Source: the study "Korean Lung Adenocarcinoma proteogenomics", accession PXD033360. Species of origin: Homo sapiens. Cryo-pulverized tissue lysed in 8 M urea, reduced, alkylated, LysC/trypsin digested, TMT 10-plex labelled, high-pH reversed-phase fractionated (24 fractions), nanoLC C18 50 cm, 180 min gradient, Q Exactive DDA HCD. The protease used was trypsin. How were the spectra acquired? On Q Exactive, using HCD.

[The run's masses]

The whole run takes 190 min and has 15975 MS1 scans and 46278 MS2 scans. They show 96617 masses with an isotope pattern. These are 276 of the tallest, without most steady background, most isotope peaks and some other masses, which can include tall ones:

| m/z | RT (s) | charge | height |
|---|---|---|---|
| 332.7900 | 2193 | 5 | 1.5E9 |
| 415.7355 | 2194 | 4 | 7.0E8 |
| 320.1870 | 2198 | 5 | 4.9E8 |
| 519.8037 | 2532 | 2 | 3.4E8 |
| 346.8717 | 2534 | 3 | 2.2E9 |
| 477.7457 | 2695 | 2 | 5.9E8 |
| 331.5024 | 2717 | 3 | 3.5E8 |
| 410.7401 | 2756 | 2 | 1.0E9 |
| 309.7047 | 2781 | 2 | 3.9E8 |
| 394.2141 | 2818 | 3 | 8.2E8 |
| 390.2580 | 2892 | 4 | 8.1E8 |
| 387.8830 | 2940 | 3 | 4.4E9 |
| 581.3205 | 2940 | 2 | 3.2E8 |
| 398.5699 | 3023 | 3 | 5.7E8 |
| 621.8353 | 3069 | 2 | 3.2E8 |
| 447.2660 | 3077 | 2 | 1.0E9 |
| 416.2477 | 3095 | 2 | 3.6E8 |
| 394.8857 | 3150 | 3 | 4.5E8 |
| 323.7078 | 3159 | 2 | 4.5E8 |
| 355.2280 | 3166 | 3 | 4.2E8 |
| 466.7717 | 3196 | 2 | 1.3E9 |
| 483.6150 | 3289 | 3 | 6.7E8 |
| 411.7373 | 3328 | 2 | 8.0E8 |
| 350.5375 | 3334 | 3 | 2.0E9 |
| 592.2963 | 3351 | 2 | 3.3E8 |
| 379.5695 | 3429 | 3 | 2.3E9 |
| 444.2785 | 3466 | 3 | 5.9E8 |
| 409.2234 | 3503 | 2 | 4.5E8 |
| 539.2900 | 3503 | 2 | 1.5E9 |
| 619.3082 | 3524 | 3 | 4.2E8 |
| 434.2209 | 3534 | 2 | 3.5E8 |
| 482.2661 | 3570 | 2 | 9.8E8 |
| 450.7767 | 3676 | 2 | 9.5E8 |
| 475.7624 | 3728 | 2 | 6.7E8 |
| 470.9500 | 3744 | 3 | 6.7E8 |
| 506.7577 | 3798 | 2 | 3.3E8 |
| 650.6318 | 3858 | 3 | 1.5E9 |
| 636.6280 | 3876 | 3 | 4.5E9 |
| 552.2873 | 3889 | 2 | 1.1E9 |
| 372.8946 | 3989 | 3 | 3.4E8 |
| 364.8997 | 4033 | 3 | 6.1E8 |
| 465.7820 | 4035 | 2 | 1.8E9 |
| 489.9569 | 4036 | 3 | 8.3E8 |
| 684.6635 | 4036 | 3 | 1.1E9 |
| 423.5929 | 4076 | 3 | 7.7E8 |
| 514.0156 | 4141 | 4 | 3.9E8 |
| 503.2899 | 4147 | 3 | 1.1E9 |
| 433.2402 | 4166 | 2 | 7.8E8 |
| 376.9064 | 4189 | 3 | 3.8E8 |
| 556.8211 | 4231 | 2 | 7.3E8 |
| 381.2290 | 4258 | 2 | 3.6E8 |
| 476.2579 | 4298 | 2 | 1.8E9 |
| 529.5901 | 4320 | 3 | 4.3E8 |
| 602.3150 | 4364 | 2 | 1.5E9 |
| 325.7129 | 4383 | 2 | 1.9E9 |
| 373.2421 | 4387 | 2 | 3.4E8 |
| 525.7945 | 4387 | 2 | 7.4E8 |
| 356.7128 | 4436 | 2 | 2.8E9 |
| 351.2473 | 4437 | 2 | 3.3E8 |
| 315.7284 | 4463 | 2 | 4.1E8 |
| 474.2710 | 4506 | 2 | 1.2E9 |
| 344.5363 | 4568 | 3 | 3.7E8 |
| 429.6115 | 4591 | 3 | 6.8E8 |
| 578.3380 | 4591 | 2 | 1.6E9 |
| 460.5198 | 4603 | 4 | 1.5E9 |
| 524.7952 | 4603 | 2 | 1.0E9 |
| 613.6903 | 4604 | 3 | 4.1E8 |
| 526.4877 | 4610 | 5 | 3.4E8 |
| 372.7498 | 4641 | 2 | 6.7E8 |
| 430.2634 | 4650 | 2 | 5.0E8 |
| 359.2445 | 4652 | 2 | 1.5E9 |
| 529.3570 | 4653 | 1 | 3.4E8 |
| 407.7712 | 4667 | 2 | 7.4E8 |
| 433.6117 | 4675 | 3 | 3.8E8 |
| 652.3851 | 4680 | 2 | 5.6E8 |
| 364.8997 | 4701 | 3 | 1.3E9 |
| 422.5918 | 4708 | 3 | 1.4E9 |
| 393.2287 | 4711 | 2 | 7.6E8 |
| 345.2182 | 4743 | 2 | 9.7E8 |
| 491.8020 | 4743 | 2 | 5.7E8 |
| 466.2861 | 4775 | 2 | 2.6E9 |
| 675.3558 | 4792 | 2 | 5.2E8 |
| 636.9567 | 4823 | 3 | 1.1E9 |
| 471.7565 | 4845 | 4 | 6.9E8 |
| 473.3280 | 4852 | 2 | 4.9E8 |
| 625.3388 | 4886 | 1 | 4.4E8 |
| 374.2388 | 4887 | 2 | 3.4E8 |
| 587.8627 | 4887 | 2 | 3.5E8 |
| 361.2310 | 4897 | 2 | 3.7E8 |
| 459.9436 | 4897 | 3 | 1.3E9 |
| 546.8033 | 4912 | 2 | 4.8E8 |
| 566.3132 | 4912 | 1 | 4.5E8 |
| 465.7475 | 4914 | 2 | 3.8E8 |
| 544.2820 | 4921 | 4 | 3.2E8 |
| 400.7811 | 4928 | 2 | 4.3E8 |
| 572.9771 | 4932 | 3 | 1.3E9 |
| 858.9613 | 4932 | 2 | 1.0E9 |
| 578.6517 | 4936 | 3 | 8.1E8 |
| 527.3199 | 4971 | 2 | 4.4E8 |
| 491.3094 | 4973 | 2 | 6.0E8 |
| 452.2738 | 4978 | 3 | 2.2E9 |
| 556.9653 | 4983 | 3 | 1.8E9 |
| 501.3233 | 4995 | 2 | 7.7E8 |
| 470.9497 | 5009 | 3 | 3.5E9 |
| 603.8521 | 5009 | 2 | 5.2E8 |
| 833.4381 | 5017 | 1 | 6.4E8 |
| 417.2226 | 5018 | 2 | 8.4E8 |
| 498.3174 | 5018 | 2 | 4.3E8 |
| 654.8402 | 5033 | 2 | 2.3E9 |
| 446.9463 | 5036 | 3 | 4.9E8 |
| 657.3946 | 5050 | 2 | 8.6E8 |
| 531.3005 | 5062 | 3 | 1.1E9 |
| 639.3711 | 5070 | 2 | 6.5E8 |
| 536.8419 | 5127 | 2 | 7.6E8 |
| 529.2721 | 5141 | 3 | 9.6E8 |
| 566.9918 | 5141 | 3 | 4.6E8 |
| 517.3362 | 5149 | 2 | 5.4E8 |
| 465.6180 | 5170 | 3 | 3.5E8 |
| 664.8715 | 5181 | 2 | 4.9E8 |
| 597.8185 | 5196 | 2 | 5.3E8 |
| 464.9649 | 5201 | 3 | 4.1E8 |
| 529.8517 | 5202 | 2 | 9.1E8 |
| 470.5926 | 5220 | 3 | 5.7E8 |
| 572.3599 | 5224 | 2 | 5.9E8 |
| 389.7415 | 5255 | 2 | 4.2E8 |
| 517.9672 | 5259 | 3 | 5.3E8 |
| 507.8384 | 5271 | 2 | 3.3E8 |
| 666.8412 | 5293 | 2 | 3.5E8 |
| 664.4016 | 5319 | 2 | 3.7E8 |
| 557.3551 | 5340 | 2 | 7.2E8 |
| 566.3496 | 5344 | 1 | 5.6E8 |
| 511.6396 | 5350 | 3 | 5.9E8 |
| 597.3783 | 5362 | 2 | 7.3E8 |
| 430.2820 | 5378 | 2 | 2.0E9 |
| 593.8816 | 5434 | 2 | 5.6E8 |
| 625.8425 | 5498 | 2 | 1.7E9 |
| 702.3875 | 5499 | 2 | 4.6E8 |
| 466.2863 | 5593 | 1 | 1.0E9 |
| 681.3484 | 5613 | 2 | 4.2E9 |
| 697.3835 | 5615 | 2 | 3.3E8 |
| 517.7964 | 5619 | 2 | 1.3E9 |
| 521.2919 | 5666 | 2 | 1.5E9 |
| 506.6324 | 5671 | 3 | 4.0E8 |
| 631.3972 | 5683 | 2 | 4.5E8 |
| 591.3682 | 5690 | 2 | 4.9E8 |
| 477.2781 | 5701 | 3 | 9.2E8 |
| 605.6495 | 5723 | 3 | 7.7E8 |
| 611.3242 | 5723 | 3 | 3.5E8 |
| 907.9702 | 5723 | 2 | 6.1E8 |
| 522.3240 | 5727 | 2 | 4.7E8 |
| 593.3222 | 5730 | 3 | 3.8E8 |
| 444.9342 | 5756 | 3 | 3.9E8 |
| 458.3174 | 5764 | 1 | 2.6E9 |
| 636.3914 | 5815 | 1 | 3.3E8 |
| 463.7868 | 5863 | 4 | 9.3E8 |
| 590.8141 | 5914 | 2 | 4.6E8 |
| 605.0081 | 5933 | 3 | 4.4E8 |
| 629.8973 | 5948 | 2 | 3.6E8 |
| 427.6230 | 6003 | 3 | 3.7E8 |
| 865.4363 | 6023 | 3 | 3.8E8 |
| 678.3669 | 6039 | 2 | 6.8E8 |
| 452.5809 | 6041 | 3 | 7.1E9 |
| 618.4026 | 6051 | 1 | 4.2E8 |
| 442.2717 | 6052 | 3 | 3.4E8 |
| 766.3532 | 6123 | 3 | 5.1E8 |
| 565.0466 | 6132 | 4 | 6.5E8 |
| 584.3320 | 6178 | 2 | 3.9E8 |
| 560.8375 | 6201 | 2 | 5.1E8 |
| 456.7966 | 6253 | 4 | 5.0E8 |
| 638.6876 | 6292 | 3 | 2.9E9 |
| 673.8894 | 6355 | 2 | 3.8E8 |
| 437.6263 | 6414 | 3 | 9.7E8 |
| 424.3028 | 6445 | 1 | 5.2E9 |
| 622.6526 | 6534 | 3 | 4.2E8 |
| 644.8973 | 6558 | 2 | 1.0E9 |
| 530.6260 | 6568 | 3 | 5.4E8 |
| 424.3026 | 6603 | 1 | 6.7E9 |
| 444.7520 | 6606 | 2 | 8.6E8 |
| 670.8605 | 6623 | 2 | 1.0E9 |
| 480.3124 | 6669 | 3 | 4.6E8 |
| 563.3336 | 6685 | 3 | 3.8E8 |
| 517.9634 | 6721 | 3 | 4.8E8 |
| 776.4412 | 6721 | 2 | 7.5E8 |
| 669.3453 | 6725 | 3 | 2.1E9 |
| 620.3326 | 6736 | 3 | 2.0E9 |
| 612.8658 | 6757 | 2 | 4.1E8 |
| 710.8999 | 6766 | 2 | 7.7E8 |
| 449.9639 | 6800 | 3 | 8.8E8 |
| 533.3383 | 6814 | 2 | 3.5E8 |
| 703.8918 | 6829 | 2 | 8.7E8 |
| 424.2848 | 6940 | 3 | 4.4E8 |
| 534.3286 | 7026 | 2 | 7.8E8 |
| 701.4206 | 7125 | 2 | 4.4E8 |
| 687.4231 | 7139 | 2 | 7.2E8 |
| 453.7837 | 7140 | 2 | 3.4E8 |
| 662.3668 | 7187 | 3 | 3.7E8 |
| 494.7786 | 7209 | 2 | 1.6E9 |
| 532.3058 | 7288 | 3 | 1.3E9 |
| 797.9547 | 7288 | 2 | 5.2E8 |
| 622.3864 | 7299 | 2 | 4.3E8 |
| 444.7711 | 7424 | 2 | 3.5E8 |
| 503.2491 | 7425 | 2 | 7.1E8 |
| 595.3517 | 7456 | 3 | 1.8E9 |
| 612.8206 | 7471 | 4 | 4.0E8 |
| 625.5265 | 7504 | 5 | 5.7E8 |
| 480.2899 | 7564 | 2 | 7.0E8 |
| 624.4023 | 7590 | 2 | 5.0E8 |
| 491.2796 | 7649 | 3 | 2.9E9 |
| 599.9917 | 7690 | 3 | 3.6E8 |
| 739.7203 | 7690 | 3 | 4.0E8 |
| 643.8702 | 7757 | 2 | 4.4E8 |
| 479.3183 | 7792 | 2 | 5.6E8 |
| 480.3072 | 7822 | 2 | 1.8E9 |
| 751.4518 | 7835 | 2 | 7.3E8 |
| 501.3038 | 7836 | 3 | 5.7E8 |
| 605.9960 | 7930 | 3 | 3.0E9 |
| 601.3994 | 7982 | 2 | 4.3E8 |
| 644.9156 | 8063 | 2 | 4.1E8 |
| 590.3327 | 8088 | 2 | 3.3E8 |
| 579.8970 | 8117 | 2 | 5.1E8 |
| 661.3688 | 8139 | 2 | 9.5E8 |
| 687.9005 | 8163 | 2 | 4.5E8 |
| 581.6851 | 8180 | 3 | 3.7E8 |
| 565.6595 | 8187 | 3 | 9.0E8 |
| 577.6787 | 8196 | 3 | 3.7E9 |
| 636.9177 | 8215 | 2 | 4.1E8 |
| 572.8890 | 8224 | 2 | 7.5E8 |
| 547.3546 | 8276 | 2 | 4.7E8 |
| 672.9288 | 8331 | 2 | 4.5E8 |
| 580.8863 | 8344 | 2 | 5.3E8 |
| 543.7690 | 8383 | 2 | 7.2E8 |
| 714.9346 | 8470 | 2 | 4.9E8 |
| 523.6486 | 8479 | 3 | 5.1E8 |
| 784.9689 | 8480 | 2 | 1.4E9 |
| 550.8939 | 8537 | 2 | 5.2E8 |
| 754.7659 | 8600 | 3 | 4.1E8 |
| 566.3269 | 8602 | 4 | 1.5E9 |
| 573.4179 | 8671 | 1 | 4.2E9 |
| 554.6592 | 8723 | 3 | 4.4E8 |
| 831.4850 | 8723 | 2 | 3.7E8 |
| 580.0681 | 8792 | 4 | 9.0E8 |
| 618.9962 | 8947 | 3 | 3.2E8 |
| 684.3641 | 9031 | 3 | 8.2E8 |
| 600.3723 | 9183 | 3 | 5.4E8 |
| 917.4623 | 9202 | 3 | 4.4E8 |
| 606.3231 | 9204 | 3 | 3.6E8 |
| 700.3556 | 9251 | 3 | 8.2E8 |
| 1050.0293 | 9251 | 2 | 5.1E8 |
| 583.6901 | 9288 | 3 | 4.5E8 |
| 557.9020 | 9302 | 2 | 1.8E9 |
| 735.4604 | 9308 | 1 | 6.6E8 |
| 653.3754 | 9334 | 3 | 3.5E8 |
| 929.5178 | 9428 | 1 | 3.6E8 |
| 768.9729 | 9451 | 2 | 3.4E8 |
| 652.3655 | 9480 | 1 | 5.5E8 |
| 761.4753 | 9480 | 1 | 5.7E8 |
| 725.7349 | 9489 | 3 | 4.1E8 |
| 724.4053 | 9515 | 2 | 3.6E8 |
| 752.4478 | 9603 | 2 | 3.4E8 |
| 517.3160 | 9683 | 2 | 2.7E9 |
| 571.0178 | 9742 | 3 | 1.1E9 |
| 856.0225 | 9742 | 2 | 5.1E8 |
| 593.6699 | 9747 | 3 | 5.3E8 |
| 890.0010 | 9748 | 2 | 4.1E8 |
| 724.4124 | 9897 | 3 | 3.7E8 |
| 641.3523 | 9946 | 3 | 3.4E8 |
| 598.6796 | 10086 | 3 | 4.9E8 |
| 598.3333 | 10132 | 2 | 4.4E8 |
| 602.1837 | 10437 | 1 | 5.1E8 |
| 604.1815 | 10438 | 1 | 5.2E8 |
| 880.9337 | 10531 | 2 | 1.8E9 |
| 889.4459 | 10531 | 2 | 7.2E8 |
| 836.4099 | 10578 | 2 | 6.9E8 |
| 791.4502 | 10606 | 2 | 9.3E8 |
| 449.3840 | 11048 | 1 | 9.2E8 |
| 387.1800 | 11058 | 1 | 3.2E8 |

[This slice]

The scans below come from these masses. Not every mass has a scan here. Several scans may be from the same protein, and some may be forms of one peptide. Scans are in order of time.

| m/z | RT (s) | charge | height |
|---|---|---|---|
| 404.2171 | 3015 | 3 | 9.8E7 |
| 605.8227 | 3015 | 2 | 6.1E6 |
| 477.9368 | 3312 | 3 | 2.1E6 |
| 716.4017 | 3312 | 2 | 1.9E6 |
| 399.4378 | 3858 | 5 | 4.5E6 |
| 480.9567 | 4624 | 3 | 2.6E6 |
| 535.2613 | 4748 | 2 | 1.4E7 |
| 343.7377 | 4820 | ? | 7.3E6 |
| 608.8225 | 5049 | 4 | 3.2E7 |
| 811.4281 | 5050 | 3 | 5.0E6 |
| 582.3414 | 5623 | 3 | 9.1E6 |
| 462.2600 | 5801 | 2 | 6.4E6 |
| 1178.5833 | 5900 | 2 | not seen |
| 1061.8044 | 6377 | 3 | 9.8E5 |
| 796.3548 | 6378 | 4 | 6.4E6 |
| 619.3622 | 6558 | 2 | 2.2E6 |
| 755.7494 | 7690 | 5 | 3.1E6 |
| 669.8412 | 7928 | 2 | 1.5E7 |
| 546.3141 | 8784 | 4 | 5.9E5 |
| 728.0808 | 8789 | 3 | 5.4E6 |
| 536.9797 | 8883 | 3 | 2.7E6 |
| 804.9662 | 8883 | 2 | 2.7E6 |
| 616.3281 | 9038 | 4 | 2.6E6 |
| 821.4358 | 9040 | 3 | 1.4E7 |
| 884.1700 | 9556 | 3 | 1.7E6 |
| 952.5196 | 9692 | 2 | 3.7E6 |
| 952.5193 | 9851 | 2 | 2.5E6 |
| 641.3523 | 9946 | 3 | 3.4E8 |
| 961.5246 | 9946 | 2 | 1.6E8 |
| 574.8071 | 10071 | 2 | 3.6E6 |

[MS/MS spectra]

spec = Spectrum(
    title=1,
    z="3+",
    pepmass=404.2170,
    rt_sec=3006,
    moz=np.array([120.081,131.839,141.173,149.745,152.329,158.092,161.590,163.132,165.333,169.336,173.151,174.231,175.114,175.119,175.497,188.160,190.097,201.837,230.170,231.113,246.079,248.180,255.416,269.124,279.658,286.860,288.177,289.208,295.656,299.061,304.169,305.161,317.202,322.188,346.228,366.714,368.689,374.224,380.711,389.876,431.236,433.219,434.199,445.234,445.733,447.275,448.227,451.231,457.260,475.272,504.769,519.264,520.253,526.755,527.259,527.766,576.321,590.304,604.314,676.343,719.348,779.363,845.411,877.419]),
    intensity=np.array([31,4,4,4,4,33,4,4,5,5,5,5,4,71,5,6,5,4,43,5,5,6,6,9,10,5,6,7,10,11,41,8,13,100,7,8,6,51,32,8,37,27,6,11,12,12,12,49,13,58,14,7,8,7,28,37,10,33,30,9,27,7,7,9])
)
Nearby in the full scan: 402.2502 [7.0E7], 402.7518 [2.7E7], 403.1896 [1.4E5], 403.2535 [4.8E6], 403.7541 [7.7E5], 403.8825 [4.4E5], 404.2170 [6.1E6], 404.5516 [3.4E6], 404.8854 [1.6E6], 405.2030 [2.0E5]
Best hit: (+229.16)-SGTEREFR (high, 99%)
Annotated peaks:
imm. F	120.081
y1-NH3	158.092
y1	175.119
intact tag	230.170
a1	289.208
y4-NH3^2	295.656
y4^2	304.169
y2-NH3	305.161
b1	317.202
y2	322.188
a2	346.228
y5^2	368.689
b2	374.224
b5^2	380.711
y3-H2O	433.219
y3-NH3	434.199
b6^2	445.234
b6^2 M+1	445.733
a3	447.275
y3	451.231
b3-H2O	457.260
b3	475.272
a4	576.321
y4-NH3	590.304
b4	604.314
y5-NH3	719.348
y7-NH3	877.419

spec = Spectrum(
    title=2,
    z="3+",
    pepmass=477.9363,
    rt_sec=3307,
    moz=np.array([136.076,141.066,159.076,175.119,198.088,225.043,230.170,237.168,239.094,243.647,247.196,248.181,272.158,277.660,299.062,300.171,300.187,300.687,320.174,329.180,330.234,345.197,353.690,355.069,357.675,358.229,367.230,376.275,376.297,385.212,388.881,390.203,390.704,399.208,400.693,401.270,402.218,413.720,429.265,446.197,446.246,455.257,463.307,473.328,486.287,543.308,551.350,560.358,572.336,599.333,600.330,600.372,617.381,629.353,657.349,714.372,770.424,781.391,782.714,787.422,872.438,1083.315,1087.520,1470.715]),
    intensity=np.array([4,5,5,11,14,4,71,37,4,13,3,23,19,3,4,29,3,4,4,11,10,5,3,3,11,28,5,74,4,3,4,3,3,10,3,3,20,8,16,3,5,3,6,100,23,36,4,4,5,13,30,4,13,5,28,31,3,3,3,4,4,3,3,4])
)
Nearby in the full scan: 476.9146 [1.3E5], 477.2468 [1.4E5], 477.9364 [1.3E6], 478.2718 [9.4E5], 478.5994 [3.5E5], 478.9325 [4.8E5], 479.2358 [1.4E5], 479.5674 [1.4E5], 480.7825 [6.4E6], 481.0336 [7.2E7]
Best hit: (+229.16)-QAGGGGGTGSPK(+229.16) (high, 99%)
Annotated peaks:
GT-H2O internal	141.066
GT internal	159.076
intact tag	230.170
y2^2	237.168
y4-H2O^2	300.187
a1	330.234
b1	358.229
y1	376.275
a2	401.270
b2	429.265
y2	473.328
b3	486.287
b4	543.308
y3	560.358
a5	572.336
b5	600.330
y4	617.381
a6	629.353
b6	657.349
b7	714.372
b9	872.438

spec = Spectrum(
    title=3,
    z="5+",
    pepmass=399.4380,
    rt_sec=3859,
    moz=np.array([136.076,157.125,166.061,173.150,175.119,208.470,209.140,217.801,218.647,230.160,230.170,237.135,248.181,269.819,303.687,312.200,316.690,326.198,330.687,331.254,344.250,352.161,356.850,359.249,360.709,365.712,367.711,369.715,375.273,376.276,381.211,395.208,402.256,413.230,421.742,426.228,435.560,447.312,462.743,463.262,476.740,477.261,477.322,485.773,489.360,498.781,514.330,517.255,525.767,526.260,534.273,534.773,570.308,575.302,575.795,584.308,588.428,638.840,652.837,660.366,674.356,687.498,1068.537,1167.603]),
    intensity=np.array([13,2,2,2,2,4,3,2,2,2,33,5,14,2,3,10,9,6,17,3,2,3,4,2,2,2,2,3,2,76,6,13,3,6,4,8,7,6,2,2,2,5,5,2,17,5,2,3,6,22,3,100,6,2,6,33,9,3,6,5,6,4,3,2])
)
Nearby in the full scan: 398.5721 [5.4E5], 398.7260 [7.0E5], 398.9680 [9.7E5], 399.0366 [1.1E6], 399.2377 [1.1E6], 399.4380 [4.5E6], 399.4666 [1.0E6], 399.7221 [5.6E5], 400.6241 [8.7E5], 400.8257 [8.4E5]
Best hit: (+229.16)-RQHSSQDVHVVLK(+229.16) with an M+2 precursor (high, 99%)
Annotated peaks:
VH-CO internal	209.140
b3^3	217.801
intact tag	230.170
VH internal	237.135
b3^2	326.198
y4^2	344.250
DVH internal	352.161
b7^3	356.850
y1-NH3	359.249
b4-H2O^2	360.709
b4^2	369.715
y1	376.276
b5^2	413.230
b9^3	435.560
b6^2	477.261
y2	489.360
b2	514.330
b7-H2O^2	525.767
b7-NH3^2	526.260
b7^2	534.773
b8-H2O^2	575.302
b8-NH3^2	575.795
b8^2	584.308
y3	588.428
b9^2	652.837
y4	687.498
b7	1068.537
b8	1167.603

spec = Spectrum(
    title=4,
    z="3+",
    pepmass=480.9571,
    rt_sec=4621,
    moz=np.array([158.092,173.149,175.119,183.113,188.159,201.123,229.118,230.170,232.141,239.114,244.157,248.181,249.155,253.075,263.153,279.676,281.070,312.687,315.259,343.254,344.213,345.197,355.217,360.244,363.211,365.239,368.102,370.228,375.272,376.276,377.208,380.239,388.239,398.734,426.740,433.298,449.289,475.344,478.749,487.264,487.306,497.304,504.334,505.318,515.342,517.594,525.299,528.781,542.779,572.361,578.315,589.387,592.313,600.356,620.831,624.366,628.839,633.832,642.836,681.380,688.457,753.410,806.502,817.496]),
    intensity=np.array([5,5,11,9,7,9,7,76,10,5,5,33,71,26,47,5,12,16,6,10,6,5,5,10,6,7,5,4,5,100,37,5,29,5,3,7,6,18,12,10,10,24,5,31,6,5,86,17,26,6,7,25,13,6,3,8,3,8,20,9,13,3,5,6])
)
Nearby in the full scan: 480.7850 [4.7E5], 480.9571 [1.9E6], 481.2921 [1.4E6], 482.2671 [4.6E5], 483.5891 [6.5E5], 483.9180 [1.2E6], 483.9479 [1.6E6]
Best hit: (+229.16)-GTHVEVNVK(+229.16) (high, 99%)
Annotated peaks:
VE-CO internal	201.123
VE internal	229.118
intact tag	230.170
TH internal	239.114
b3^2	263.153
b4^2	312.687
a2	360.244
b2-H2O	370.228
y1	376.276
b5^2	377.208
b2	388.239
b6^2	426.740
y2	475.344
a3	497.304
b3	525.299
y3-NH3	572.361
y3	589.387
b4	624.366
y4	688.457
b5	753.410
y5	817.496

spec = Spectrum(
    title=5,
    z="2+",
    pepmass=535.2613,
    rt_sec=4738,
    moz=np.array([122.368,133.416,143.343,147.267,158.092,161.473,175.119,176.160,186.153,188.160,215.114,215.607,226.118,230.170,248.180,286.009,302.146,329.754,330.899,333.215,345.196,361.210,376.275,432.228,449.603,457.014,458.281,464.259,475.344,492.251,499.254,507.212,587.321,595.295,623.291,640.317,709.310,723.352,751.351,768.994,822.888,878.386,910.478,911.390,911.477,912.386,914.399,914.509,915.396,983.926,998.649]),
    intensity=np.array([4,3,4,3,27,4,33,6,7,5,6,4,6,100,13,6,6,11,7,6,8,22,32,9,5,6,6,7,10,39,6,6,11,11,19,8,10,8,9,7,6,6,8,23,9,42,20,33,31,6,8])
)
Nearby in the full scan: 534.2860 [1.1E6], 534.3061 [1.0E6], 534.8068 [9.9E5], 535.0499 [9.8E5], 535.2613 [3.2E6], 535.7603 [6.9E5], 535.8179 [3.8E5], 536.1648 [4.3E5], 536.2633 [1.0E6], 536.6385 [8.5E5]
Best hit: (+229.16)-MMMQSGR (low, 55%)
Annotated peaks:
y1-NH3	158.092
y1	175.119
y2-NH3	215.114
y4-NH3^2	215.607
intact tag	230.170
y3-NH3	302.146
a1	333.215
b1	361.210
a2	464.259
b2	492.251
a3	595.295
b3	623.291
y6	709.310
a4	723.352
b4	751.351

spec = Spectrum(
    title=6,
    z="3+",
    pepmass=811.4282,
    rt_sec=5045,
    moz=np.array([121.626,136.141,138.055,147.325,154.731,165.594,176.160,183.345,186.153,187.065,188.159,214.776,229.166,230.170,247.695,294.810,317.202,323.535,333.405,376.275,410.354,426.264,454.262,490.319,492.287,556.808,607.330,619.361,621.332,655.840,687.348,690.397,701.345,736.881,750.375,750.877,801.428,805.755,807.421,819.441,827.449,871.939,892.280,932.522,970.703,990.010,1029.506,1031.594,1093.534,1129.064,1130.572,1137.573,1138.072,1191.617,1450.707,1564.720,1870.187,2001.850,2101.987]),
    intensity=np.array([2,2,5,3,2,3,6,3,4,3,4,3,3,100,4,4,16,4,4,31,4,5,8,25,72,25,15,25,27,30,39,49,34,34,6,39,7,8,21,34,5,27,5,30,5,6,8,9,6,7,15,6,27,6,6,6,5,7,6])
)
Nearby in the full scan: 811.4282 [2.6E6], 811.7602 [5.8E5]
Best hit: (+229.16)-SHGK(+229.16)DEEC(+57.02)VLEAENK(+229.16) (high, 99%)
Annotated peaks:
intact tag	230.170
b1	317.202
y1	376.275
a2	426.264
b2	454.262
y2	490.319
b5^2	492.287
b6^2	556.808
y3	619.361
b7^2	621.332
y4	690.397
b8^2	701.345
b9^2	750.877
y5-H2O	801.428
precursor-NH3^3	805.755
b10^2	807.421
y5	819.441
b11^2	871.939
y6	932.522
y13^2	990.010
y7	1031.594
y8	1191.617

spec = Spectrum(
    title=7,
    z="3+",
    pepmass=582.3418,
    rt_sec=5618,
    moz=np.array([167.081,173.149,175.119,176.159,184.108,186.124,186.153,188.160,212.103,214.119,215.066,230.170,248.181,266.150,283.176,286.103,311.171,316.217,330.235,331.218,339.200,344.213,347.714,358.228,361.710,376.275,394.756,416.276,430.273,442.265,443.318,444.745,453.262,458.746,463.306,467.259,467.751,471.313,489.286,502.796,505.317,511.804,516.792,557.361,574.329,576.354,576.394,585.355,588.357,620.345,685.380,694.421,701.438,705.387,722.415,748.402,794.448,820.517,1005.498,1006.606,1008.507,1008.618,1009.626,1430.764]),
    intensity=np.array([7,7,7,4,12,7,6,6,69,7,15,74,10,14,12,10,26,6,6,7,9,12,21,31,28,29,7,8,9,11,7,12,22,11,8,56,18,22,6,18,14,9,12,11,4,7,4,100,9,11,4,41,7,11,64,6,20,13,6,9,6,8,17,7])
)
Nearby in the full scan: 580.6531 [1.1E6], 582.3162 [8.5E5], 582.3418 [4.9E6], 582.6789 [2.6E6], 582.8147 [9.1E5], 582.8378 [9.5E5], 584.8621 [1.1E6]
Best hit: (+229.16)-NK(+229.16)SAYFAEK(+229.16) (fairly high, 90%)
Annotated peaks:
intact tag	230.170
a1	316.217
b1	344.213
y1	376.275
b3^2	394.756
b4^2	430.273
b5-H2O^2	502.796
y2	505.317
b5^2	511.804
y3	576.354
b8^2	685.380
Looks chimeric with: (+229.16)-TASVLSK(+229.16), charge 2, m/z 582.37; its peaks: y2 463.306, b3 489.286, y3 576.394, b4 588.357, b5 701.438

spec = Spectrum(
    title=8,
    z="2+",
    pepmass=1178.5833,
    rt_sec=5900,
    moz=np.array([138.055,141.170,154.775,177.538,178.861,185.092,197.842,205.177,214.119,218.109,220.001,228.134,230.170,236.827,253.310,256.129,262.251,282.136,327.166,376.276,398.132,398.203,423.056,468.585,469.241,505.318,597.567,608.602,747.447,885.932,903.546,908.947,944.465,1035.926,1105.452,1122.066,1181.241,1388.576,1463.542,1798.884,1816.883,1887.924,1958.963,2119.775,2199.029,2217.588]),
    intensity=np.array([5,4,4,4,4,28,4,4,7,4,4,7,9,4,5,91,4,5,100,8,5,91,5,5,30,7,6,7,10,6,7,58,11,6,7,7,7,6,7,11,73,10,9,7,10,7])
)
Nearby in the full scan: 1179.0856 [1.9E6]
Best hit: (+42.01)-AAAAAAAPSGGGGGGEEERLEEK(+229.16) (high, 99%)
Annotated peaks:
b2	185.092
AAA internal	214.119
a3	228.134
intact tag	230.170
b3	256.129
b4	327.166
y1	376.276
b5	398.203
b6	469.241
y2	505.318
y4	747.447
y5	903.546
y16^2	908.947
y17^2	944.465
y22^2	1122.066
y16-H2O	1798.884
y16	1816.883
y17	1887.924
y18	1958.963

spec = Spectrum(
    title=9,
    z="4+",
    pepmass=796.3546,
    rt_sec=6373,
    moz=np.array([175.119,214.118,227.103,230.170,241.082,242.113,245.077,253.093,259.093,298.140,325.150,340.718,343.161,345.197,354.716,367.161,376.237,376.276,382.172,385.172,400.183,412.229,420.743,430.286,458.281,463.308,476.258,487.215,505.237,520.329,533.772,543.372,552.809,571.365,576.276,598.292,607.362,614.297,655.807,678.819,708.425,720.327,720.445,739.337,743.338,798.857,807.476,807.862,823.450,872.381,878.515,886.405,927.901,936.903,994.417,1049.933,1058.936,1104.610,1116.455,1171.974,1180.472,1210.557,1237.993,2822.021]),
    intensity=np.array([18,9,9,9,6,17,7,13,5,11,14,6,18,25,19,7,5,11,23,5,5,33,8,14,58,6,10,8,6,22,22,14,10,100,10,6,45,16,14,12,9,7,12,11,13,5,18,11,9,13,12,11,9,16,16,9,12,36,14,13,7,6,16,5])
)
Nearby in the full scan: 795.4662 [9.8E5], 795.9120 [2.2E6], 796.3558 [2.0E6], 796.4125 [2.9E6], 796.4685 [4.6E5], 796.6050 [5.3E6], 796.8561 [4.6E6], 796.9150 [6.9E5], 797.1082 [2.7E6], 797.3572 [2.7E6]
Best hit: (+229.16)-DLIHDQDEDEEEEEGQRFYAGGSER (high, 99%)
Annotated peaks:
y1	175.119
intact tag	230.170
EE-H2O internal	241.082
DE internal	245.077
HD internal	253.093
EE internal	259.093
b1	345.197
b4^2	354.716
b5^2	412.229
a2	430.286
b2	458.281
b6^2	476.258
y5	505.237
b7^2	533.772
a3	543.372
b3	571.365
y6	576.276
b8^2	598.292
y11^2	614.297
b9^2	655.807
y12^2	678.819
b4	708.425
b10^2	720.327
y7	739.337
y13^2	743.338
y14-H2O^2	798.857
y14^2	807.862
b5	823.450
y15^2	872.381
y8	886.405
y16-H2O^2	927.901
y16^2	936.903
y17^2	994.417
y18-H2O^2	1049.933
y18^2	1058.936
y19^2	1116.455
y20-NH3^2	1171.974
y20^2	1180.472
y11-NH3	1210.557
y21^2	1237.993

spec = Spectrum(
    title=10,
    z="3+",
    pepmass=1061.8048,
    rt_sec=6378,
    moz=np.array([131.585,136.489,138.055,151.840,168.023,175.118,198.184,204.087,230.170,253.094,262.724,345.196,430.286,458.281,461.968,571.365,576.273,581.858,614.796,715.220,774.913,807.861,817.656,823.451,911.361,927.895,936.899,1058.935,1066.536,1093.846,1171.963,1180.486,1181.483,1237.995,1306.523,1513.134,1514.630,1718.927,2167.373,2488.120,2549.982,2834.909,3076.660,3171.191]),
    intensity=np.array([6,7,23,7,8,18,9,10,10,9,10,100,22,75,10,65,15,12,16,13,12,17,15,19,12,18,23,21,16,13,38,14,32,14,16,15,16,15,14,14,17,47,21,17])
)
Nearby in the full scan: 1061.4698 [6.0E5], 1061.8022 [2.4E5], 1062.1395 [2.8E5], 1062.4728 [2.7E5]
Best hit: (+229.16)-DLIHDQDEDEEEEEGQRFYAGGSER with an M+1 precursor (fairly high, 90%)
Annotated peaks:
y1	175.118
intact tag	230.170
HD internal	253.094
b1	345.196
a2	430.286
b2	458.281
b3	571.365
y6	576.273
y14^2	807.861
b5	823.451
y16-H2O^2	927.895
y16^2	936.899
y18^2	1058.935
b7	1066.536
y20-NH3^2	1171.963
y20^2	1180.486
y21^2	1237.995
y22^2	1306.523

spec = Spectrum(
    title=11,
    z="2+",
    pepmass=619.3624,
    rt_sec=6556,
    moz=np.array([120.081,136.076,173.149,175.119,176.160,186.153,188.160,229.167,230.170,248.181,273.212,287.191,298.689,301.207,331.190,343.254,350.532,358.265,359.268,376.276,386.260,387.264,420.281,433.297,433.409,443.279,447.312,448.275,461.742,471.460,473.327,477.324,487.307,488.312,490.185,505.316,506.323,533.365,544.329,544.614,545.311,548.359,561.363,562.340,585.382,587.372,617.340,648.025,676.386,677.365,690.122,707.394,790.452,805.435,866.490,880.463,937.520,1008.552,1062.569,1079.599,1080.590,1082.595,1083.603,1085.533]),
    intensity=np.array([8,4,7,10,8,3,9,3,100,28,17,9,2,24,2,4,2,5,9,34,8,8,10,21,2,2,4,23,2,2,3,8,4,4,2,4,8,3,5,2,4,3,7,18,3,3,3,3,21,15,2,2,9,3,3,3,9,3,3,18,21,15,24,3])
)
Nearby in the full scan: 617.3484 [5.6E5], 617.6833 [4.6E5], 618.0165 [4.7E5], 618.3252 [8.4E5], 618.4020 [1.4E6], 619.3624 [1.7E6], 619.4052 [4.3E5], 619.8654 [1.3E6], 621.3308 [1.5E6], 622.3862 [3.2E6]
Best hit: (+229.16)-AFIDQ(+0.98)GK(+229.16) (high, 99%)
Annotated peaks:
imm. F	120.081
intact tag	230.170
a1	273.212
b1	301.207
y1-H2O	358.265
y1	376.276
a2	420.281
y2	433.297
b2	448.275
a3	533.365
y3-H2O	544.329
y3-NH3	545.311
b3	561.363
y3	562.340
b4	676.386
y4	677.365
y5	790.452
b5	805.435
y6	937.520

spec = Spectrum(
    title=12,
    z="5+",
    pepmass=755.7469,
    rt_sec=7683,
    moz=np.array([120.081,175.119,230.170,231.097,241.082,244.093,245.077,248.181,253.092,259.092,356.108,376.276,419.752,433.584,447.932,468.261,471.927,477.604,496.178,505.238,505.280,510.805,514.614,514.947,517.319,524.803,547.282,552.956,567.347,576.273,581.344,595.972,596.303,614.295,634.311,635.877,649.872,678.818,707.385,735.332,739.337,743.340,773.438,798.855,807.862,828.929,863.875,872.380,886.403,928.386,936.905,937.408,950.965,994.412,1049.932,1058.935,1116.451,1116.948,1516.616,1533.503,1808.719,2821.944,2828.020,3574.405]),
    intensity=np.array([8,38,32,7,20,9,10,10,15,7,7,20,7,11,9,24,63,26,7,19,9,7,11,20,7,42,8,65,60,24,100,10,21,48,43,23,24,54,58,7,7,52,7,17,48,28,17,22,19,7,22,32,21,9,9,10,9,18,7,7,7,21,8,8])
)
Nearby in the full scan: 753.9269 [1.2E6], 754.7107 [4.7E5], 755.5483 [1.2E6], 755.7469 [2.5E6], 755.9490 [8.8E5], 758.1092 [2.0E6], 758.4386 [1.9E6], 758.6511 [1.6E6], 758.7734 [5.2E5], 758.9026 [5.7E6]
Best hit: (+229.16)-VTSFRDLIHDQDEDEEEEEGQRFYAGGSER with an M+2 precursor (high, 99%)
Annotated peaks:
imm. F	120.081
y1	175.119
intact tag	230.170
EE-CO internal	231.097
EE-H2O internal	241.082
DQ internal	244.093
DE internal	245.077
HD internal	253.092
EE internal	259.092
b9^3	433.584
b6^2	468.261
b10^3	471.927
HDQD internal	496.178
y5	505.238
b11^3	514.614
b11^3 M+1	514.947
b3	517.319
b7^2	524.803
b12^3	552.956
y6	576.273
b8^2	581.344
b13^3	595.972
b13^3 M+1	596.303
y11^2	614.295
b14^3	634.311
b9^2	649.872
y12^2	678.818
b10^2	707.385
y7	739.337
y13^2	743.340
y14-H2O^2	798.855
y14^2	807.862
b12^2	828.929
y15-NH3^2	863.875
y15^2	872.380
y8	886.403
y16-NH3^2	928.386
y16^2	936.905
y16^2 M+1	937.408
b14^2	950.965
y17^2	994.412
y18-H2O^2	1049.932
y18^2	1058.935
y19^2	1116.451
y19^2 M+1	1116.948

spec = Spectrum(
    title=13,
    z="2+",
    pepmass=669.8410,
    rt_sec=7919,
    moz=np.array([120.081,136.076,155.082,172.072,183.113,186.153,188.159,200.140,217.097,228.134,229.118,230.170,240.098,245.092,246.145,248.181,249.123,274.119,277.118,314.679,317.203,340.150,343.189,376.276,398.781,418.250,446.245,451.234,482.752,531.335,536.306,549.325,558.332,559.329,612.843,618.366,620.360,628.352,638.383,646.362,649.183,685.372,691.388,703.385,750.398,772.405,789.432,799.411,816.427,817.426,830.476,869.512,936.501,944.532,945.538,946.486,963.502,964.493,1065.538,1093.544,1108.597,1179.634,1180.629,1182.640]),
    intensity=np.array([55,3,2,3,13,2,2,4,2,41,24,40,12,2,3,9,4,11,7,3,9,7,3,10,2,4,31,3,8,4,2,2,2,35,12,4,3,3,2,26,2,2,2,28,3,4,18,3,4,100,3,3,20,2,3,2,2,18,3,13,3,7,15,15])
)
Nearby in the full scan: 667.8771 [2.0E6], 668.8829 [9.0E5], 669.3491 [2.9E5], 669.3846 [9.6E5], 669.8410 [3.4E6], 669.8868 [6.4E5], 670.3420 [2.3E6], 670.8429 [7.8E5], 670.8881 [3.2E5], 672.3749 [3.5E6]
Best hit: (+229.16)-SELSGNFEQV (high, 99%)
Annotated peaks:
imm. F	120.081
GN internal	172.072
y2-H2O	228.134
y2-NH3	229.118
intact tag	230.170
y2	246.145
FE-CO internal	249.123
FE internal	277.118
b1	317.203
a2	418.250
b2	446.245
a3	531.335
b3	559.329
a4	618.366
b4-H2O	628.352
b4	646.362
b5-H2O	685.372
b5	703.385
a6	789.432
b6-H2O	799.411
b6	817.426
a7	936.501
b7-H2O	946.486
b7	964.493
a8	1065.538
b8	1093.544

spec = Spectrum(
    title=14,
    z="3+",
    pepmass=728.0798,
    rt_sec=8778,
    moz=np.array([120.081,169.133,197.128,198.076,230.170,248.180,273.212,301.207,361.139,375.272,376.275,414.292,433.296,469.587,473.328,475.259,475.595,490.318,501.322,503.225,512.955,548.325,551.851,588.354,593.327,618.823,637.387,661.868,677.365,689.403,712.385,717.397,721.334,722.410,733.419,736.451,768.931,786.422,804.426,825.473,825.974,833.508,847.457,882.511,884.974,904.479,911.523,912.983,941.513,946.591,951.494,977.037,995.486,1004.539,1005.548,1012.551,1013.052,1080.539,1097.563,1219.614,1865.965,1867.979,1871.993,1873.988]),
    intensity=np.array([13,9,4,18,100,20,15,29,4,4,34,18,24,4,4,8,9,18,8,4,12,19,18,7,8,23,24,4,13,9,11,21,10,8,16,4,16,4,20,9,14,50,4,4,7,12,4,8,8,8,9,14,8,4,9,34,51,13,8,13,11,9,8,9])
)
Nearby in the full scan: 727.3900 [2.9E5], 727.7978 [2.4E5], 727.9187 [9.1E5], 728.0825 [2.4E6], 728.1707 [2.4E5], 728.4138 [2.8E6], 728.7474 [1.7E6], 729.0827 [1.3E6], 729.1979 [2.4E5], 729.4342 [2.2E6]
Best hit: (+229.16)-ALSSESFERLPVFNK(+229.16) (high, 99%)
Annotated peaks:
imm. F	120.081
PV-CO internal	169.133
PV internal	197.128
intact tag	230.170
a1	273.212
b1	301.207
y1	376.275
b2	414.292
a3	473.328
y2	490.318
b3	501.322
y7^2	551.851
b4	588.354
b9^2	618.823
y3	637.387
a5	689.403
b5	717.397
precursor-NH3^3	722.410
y10^2	733.419
y4	736.451
b6-H2O	786.422
b6	804.426
y5	833.508
y13^2	884.974
y14^2	941.513
y6	946.591
b7	951.494
b8	1080.539
b9-NH3	1219.614

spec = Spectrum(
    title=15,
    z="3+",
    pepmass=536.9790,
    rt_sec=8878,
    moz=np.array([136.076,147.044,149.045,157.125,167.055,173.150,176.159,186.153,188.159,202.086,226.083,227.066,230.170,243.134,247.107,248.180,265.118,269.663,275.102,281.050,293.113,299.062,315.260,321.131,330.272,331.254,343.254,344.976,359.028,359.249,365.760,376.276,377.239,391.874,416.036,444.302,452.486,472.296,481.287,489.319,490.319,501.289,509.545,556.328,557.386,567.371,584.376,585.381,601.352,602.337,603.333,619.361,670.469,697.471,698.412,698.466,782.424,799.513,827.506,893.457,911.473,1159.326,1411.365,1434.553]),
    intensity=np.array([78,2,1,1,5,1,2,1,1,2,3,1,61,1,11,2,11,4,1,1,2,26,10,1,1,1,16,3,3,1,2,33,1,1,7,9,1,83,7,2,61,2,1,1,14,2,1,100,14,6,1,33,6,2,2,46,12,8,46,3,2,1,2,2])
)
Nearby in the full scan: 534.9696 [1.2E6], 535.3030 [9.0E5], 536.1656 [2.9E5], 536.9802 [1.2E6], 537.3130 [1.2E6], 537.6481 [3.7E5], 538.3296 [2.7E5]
Best hit: (+229.16)-LELLEYENK(+229.16) (high, 99%)
Annotated peaks:
imm. Y	136.076
intact tag	230.170
EL internal	243.134
EY-CO internal	265.118
EY-H2O internal	275.102
EY internal	293.113
a1	315.260
b1	343.254
y1-NH3	359.249
y1	376.276
a2	444.302
b2	472.296
y2	490.319
a3	557.386
b3-H2O	567.371
b3	585.381
y3-H2O	601.352
y3-NH3	602.337
y3	619.361
a4	670.469
b4	698.466
y4	782.424
a5	799.513
b5	827.506
y5-H2O	893.457
y5	911.473

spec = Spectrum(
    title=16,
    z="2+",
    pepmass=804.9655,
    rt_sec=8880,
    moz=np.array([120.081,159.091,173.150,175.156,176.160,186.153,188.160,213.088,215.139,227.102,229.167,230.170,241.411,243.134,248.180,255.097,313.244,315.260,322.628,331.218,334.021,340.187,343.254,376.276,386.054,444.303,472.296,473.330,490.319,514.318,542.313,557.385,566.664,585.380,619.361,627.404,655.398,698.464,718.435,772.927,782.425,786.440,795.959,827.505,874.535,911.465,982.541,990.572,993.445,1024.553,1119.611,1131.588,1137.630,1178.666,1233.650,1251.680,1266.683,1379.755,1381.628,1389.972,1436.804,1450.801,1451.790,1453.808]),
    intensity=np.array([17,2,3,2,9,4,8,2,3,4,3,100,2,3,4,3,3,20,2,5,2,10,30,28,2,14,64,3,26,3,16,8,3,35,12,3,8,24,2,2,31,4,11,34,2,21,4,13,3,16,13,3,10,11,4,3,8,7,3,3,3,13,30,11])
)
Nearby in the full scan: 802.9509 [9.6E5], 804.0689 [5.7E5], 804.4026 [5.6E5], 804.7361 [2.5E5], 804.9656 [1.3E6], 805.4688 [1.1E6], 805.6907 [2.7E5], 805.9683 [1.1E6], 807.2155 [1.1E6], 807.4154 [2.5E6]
The same neutral mass as scan 15, at another charge and at about the same time. Shared peaks include scan 15's b3, b4, b5, y1, y2, y3, y4 and y5.
Best hit: (+229.16)-LELLEYENK(+229.16) (high, 99%)
Annotated peaks:
EL-CO internal	215.139
intact tag	230.170
EL internal	243.134
a1	315.260
b1	343.254
y1	376.276
a2	444.303
b2	472.296
y2	490.319
a3	557.385
b3	585.380
y3	619.361
b4	698.464
y4	782.425
precursor-H2O^2	795.959
b5	827.505
y5	911.465
b6	990.572
y6	1024.553
b7	1119.611
y7	1137.630
b8	1233.650
y8	1266.683

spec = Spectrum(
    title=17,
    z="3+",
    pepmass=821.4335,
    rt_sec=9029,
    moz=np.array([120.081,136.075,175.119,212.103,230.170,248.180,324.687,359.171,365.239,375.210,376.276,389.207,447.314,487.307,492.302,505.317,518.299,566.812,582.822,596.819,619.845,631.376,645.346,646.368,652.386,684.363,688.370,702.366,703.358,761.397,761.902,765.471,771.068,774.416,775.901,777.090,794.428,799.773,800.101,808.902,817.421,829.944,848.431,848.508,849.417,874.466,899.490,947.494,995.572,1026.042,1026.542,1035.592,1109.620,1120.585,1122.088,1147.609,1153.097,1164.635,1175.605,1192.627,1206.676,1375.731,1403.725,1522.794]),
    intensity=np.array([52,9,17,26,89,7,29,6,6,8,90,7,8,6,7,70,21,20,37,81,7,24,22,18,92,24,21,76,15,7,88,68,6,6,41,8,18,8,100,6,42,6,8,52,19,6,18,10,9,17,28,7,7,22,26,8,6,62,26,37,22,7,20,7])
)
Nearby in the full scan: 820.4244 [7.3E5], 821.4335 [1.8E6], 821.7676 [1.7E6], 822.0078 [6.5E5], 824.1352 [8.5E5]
Best hit: (+229.16)-YVRPGGGFEPNFM(+15.99)LFEK(+229.16) (high, 99%)
Annotated peaks:
imm. F	120.081
imm. Y	136.075
PN internal	212.103
intact tag	230.170
PNF internal	359.171
a1	365.239
y1	376.276
y2-H2O	487.307
b2	492.302
y2	505.317
b9^2	596.819
b3-NH3	631.376
b10^2	645.346
y3	652.386
b11^2	702.366
y4	765.471
b12^2	775.901
precursor-CH4SO^3	800.101
y5-CH4SO	848.508
b13^2	849.417
b7-NH3	899.490
y6-CH4SO	995.572
y7-CH4SO	1109.620
a9	1164.635
b9-NH3	1175.605
b9	1192.627
y8-CH4SO	1206.676
a11	1375.731
b11	1403.725

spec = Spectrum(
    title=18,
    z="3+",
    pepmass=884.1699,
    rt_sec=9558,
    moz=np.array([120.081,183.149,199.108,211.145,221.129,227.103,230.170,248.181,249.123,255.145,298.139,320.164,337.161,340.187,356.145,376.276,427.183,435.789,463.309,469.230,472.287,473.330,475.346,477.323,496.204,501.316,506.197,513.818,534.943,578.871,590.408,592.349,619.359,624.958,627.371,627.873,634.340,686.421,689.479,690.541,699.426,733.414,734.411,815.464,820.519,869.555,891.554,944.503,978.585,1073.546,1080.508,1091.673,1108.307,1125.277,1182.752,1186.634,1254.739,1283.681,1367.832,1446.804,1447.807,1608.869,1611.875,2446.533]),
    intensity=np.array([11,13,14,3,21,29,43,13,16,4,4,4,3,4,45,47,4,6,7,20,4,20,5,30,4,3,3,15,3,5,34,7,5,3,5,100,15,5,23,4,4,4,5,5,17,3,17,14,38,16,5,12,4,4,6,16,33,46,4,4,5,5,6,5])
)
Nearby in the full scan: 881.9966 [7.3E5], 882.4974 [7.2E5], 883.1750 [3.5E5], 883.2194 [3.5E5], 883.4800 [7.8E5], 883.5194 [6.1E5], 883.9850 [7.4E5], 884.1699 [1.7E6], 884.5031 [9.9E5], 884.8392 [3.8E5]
Best hit: (+229.16)-RTLQGLQLDLPLEEETLSLPR (fairly high, 90%)
Annotated peaks:
intact tag	230.170
y2-NH3	255.145
PLE internal	340.187
PLEE internal	469.230
y4	472.287
b7^2	513.818
b9-NH3^2	619.359
b9^2	627.873
y6	686.421
y7	815.464
y8	944.503
y9	1073.546
y10	1186.634
b9	1254.739
y11	1283.681
b10	1367.832

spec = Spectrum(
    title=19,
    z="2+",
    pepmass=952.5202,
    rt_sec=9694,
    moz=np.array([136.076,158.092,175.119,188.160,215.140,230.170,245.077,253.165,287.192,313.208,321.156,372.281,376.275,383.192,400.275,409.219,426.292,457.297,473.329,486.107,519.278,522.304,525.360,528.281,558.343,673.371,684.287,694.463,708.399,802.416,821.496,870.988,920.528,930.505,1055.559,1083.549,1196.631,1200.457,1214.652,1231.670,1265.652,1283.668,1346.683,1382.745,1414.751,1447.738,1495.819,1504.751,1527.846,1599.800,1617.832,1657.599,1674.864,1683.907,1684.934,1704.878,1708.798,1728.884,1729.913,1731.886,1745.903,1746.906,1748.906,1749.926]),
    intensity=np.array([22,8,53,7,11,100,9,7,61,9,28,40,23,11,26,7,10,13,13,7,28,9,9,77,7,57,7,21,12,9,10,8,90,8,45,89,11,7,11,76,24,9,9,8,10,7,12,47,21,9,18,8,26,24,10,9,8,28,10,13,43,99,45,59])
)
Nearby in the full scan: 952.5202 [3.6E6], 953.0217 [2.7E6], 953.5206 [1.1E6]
Best hit: (+229.16)-GLGTDED(-18.01)AIISVLAYR (fairly high, 85%)
Annotated peaks:
imm. Y	136.076
y1-NH3	158.092
y1	175.119
intact tag	230.170
DE internal	245.077
b1	287.192
y2-NH3	321.156
a2	372.281
b2	400.275
y3	409.219
b3	457.297
y4	522.304
b4	558.343
b5	673.371
y6	708.399
b6	802.416
y7	821.496
a9	1055.559
b9	1083.549
b10	1196.631
y11-NH3	1214.652
y11	1231.670
b11-H2O	1265.652
b11	1283.668
y12	1346.683
b12	1382.745
y13	1447.738
b13	1495.819
y14	1504.751
y15	1617.832
b15	1729.913

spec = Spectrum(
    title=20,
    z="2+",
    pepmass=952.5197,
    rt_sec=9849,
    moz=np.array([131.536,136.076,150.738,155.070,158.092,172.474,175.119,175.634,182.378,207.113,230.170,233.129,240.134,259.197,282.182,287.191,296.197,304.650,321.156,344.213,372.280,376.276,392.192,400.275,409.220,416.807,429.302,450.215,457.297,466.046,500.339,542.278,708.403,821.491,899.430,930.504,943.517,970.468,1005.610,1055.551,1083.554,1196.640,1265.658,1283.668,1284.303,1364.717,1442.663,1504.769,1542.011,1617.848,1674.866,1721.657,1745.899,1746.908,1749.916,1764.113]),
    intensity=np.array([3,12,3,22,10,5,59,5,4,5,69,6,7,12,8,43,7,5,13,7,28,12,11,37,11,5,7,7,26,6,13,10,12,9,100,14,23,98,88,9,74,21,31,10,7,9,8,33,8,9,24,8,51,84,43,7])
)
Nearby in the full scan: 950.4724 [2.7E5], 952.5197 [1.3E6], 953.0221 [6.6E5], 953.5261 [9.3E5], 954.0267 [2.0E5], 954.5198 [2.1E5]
Best hit: (+229.16)-GLGTD(-18.01)EDAIISVLAYR (very low, 35%); alternatively (+229.16)-GLGTDED(-18.01)AIISVLAYR (very low, 35%); alternatively (+229.16)-GLGT(-18.01)DEDAIISVLAYR (very low, 10%); alternatively (+229.16)-GLGTDE(-18.01)DAIISVLAYR (very low, 10%)
Localization is not certain.
Annotated peaks (best match):
imm. Y	136.076
y1-NH3	158.092
y1	175.119
intact tag	230.170
a1	259.197
b1	287.191
y2-NH3	321.156
a2	372.280
y3-NH3	392.192
b2	400.275
y3	409.220
a3	429.302
b3	457.297
y6	708.403
y7	821.491
b7	899.430
precursor-H2O^2	943.517
b8	970.468
y9	1005.610
a9	1055.551
b9	1083.554
b10	1196.640
b11-H2O	1265.658
b11	1283.668
b12-H2O	1364.717
y14	1504.769
y15	1617.848

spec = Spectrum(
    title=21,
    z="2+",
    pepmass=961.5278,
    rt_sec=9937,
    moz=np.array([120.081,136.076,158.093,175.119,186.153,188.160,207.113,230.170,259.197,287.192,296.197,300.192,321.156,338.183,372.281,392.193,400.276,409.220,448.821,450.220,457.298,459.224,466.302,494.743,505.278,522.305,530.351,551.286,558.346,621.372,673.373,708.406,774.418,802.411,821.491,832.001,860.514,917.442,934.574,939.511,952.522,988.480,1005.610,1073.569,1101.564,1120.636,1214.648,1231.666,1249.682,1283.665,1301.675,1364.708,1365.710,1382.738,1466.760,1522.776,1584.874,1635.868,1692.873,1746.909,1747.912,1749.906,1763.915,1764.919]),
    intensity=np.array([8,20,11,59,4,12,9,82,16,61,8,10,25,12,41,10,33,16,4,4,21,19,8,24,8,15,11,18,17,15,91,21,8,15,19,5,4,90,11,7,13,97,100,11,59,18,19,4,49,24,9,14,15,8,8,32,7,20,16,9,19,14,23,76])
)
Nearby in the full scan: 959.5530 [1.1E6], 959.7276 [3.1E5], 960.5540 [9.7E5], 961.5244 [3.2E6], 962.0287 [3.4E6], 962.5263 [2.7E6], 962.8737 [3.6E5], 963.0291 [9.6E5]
Against scan 19, the neutral mass is about 18.02 Da heavier. The peaks in common include scan 19's b4, b5, b6, y1, y3, y4, y6 and y7. Shifted by that mass: that scan's b9 to 1101.564, b10 to 1214.648, b11 to 1301.675, y11 to 1249.682, y12 to 1364.708.
Best hit: (+229.16)-GLGTDEDAIISVLAYR (high, 99%)
Annotated peaks:
imm. Y	136.076
y1-NH3	158.093
y1	175.119
intact tag	230.170
a1	259.197
b1	287.192
ISV internal	300.192
y2-NH3	321.156
y2	338.183
a2	372.281
y3-NH3	392.193
b2	400.276
y3	409.220
b3	457.298
y4-NH3	505.278
y4	522.305
a4	530.351
b4	558.346
y5	621.372
b5	673.373
y6	708.406
a6	774.418
b6	802.411
y7	821.491
b7	917.442
y8	934.574
precursor-H2O^2	952.522
b8	988.480
y9	1005.610
a9	1073.569
b9	1101.564
y10	1120.636
b10	1214.648
y11-H2O	1231.666
y11	1249.682
b11-H2O	1283.665
b11	1301.675
y12	1364.708
y12 M+1	1365.710
b12-H2O	1382.738
y14	1522.776
b14	1584.874
y15	1635.868

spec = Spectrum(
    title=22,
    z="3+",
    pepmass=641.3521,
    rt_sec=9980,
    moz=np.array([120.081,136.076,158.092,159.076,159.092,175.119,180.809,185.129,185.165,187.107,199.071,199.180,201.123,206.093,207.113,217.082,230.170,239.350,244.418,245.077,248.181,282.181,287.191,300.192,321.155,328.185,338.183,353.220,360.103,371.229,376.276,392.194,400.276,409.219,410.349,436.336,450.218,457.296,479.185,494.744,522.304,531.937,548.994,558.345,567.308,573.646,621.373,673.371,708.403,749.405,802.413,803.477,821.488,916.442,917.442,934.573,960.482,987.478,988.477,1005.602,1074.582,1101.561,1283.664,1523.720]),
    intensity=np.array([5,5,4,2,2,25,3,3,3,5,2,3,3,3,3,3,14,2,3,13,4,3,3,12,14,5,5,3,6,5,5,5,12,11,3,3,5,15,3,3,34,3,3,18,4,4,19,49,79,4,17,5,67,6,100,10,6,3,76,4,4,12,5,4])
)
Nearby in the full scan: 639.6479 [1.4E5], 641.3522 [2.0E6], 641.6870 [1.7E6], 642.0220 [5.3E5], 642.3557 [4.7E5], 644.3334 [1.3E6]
Same neutral mass as scan 21, at another charge. Shared peaks include that scan's y2, y3, y4, y5, y6, y7, y8 and y9.
Best hit: (+229.16)-GLGTDEDAIISVLAYR (high, 99%)
Annotated peaks:
imm. Y	136.076
y1-NH3	158.092
GT internal	159.076
y1	175.119
AI internal	185.129
SV internal	187.107
TD-H2O internal	199.071
IS internal	201.123
TD internal	217.082
intact tag	230.170
DE internal	245.077
ISV-H2O internal	282.181
b1	287.191
ISV internal	300.192
y2-NH3	321.155
y2	338.183
DED internal	360.103
SVLA internal	371.229
y3-NH3	392.194
b2	400.276
y3	409.219
b3	457.296
y4	522.304
b4	558.345
y5	621.373
b5	673.371
y6	708.403
b6	802.413
y7-H2O	803.477
y7	821.488
b7	917.442
y8	934.573
a8	960.482
b8	988.477
y9	1005.602
b9	1101.561
b11-H2O	1283.664

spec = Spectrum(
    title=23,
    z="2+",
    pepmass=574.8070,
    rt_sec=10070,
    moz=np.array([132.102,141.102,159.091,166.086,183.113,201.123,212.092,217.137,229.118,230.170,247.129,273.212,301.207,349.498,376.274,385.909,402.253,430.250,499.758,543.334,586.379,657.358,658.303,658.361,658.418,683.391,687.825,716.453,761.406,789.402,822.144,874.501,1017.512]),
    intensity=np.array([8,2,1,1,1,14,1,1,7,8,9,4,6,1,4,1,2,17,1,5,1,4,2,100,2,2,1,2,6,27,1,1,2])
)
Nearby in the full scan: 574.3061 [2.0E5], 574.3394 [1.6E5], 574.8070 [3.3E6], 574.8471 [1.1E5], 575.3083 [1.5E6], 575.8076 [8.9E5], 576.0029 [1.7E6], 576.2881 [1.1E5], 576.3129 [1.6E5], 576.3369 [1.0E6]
Best hit: (+229.16)-AEIDMLDI (high, 99%)
Annotated peaks:
y1	132.102
y2-H2O	229.118
intact tag	230.170
y2	247.129
a1	273.212
b1	301.207
a2	402.253
b2	430.250
b3	543.334
b4	658.361
a5	761.406
b5	789.402
b7	1017.512

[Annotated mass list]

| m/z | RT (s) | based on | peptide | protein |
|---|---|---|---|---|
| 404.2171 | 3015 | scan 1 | (+229.16)-SGTEREFR | SLC25A6 |
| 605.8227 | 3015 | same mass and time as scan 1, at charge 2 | (+229.16)-SGTEREFR | SLC25A6 |
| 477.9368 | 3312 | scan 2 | (+229.16)-QAGGGGGTGSPK(+229.16) | LAMB3 |
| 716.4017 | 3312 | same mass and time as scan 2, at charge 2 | (+229.16)-QAGGGGGTGSPK(+229.16) | LAMB3 |
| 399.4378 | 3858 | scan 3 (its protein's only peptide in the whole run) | (+229.16)-RQHSSQDVHVVLK(+229.16) with an M+2 precursor | NSFL1C (rests on one peptide) |
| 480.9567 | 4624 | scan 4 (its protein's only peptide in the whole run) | (+229.16)-GTHVEVNVK(+229.16) | NTN4 (rests on one peptide) |
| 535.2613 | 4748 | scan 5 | (+229.16)-MMMQSGR (uncertain) | SLC25A6 (or a close relative), if the peptide is right |
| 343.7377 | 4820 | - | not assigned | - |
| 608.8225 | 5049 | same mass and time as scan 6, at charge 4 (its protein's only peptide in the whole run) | (+229.16)-SHGK(+229.16)DEEC(+57.02)VLEAENK(+229.16) | BCAP29 (rests on one peptide) |
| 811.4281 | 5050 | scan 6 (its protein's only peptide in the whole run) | (+229.16)-SHGK(+229.16)DEEC(+57.02)VLEAENK(+229.16) | BCAP29 (rests on one peptide) |
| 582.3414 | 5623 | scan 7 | (+229.16)-NK(+229.16)SAYFAEK(+229.16) | ANXA4 |
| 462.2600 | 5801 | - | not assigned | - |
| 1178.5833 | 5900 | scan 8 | (+42.01)-AAAAAAAPSGGGGGGEEERLEEK(+229.16) | MECP2 |
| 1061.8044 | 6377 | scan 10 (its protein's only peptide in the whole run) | (+229.16)-DLIHDQDEDEEEEEGQRFYAGGSER with an M+1 precursor | NSFL1C (rests on one peptide) |
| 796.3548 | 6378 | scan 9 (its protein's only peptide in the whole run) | (+229.16)-DLIHDQDEDEEEEEGQRFYAGGSER | NSFL1C (rests on one peptide) |
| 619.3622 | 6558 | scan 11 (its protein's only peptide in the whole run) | (+229.16)-AFIDQ(+0.98)GK(+229.16) | AK3 (rests on one peptide) |
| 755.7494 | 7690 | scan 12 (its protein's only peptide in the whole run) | (+229.16)-VTSFRDLIHDQDEDEEEEEGQRFYAGGSER with an M+2 precursor | NSFL1C (rests on one peptide) |
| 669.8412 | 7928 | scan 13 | (+229.16)-SELSGNFEQV | ANXA4 |
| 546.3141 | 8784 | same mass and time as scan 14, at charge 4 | (+229.16)-ALSSESFERLPVFNK(+229.16) | PDK3 |
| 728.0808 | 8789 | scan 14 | (+229.16)-ALSSESFERLPVFNK(+229.16) | PDK3 |
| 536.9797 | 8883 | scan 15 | (+229.16)-LELLEYENK(+229.16) | PDK3 |
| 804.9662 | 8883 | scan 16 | (+229.16)-LELLEYENK(+229.16) | PDK3 |
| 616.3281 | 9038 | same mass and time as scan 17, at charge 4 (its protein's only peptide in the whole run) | (+229.16)-YVRPGGGFEPNFM(+15.99)LFEK(+229.16) | GPX1 (rests on one peptide) |
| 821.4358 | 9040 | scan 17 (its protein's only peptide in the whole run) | (+229.16)-YVRPGGGFEPNFM(+15.99)LFEK(+229.16) | GPX1 (rests on one peptide) |
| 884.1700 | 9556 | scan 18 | (+229.16)-RTLQGLQLDLPLEEETLSLPR | LAMB3 |
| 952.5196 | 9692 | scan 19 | (+229.16)-GLGTDED(-18.01)AIISVLAYR | ANXA4 |
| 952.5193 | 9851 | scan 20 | (+229.16)-GLGTD(-18.01)EDAIISVLAYR (site uncertain) | ANXA4 |
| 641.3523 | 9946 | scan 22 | (+229.16)-GLGTDEDAIISVLAYR | ANXA4 |
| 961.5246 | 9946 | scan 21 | (+229.16)-GLGTDEDAIISVLAYR | ANXA4 |
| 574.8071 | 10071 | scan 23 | (+229.16)-AEIDMLDI | ANXA4 |

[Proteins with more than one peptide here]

- Scans 2 and 18: 2 peptides of Laminin subunit beta-3 (LAMB3, Q13751). These scans cover residues 660-680 and 755-766 of its 1172 residues.
- Scans 3, 9, 10 and 12: 3 peptides of NSFL1 cofactor p47 (NSFL1C, Q9UNZ2). These scans cover residues 72-101 and 173-185 of its 370 residues.
- Scans 7, 13, 19, 20, 21, 22 and 23: 4 peptides of Annexin A4 (ANXA4, P09525). These scans cover residues 29-44, 70-79, 245-253 and 276-283 of its 319 residues.
- Scans 14, 15 and 16: 2 peptides of [Pyruvate dehydrogenase (acetyl-transferring)] kinase isozyme 3, mitochondrial (PDK3, Q15120). These scans cover residues 89-97 and 360-374 of its 406 residues.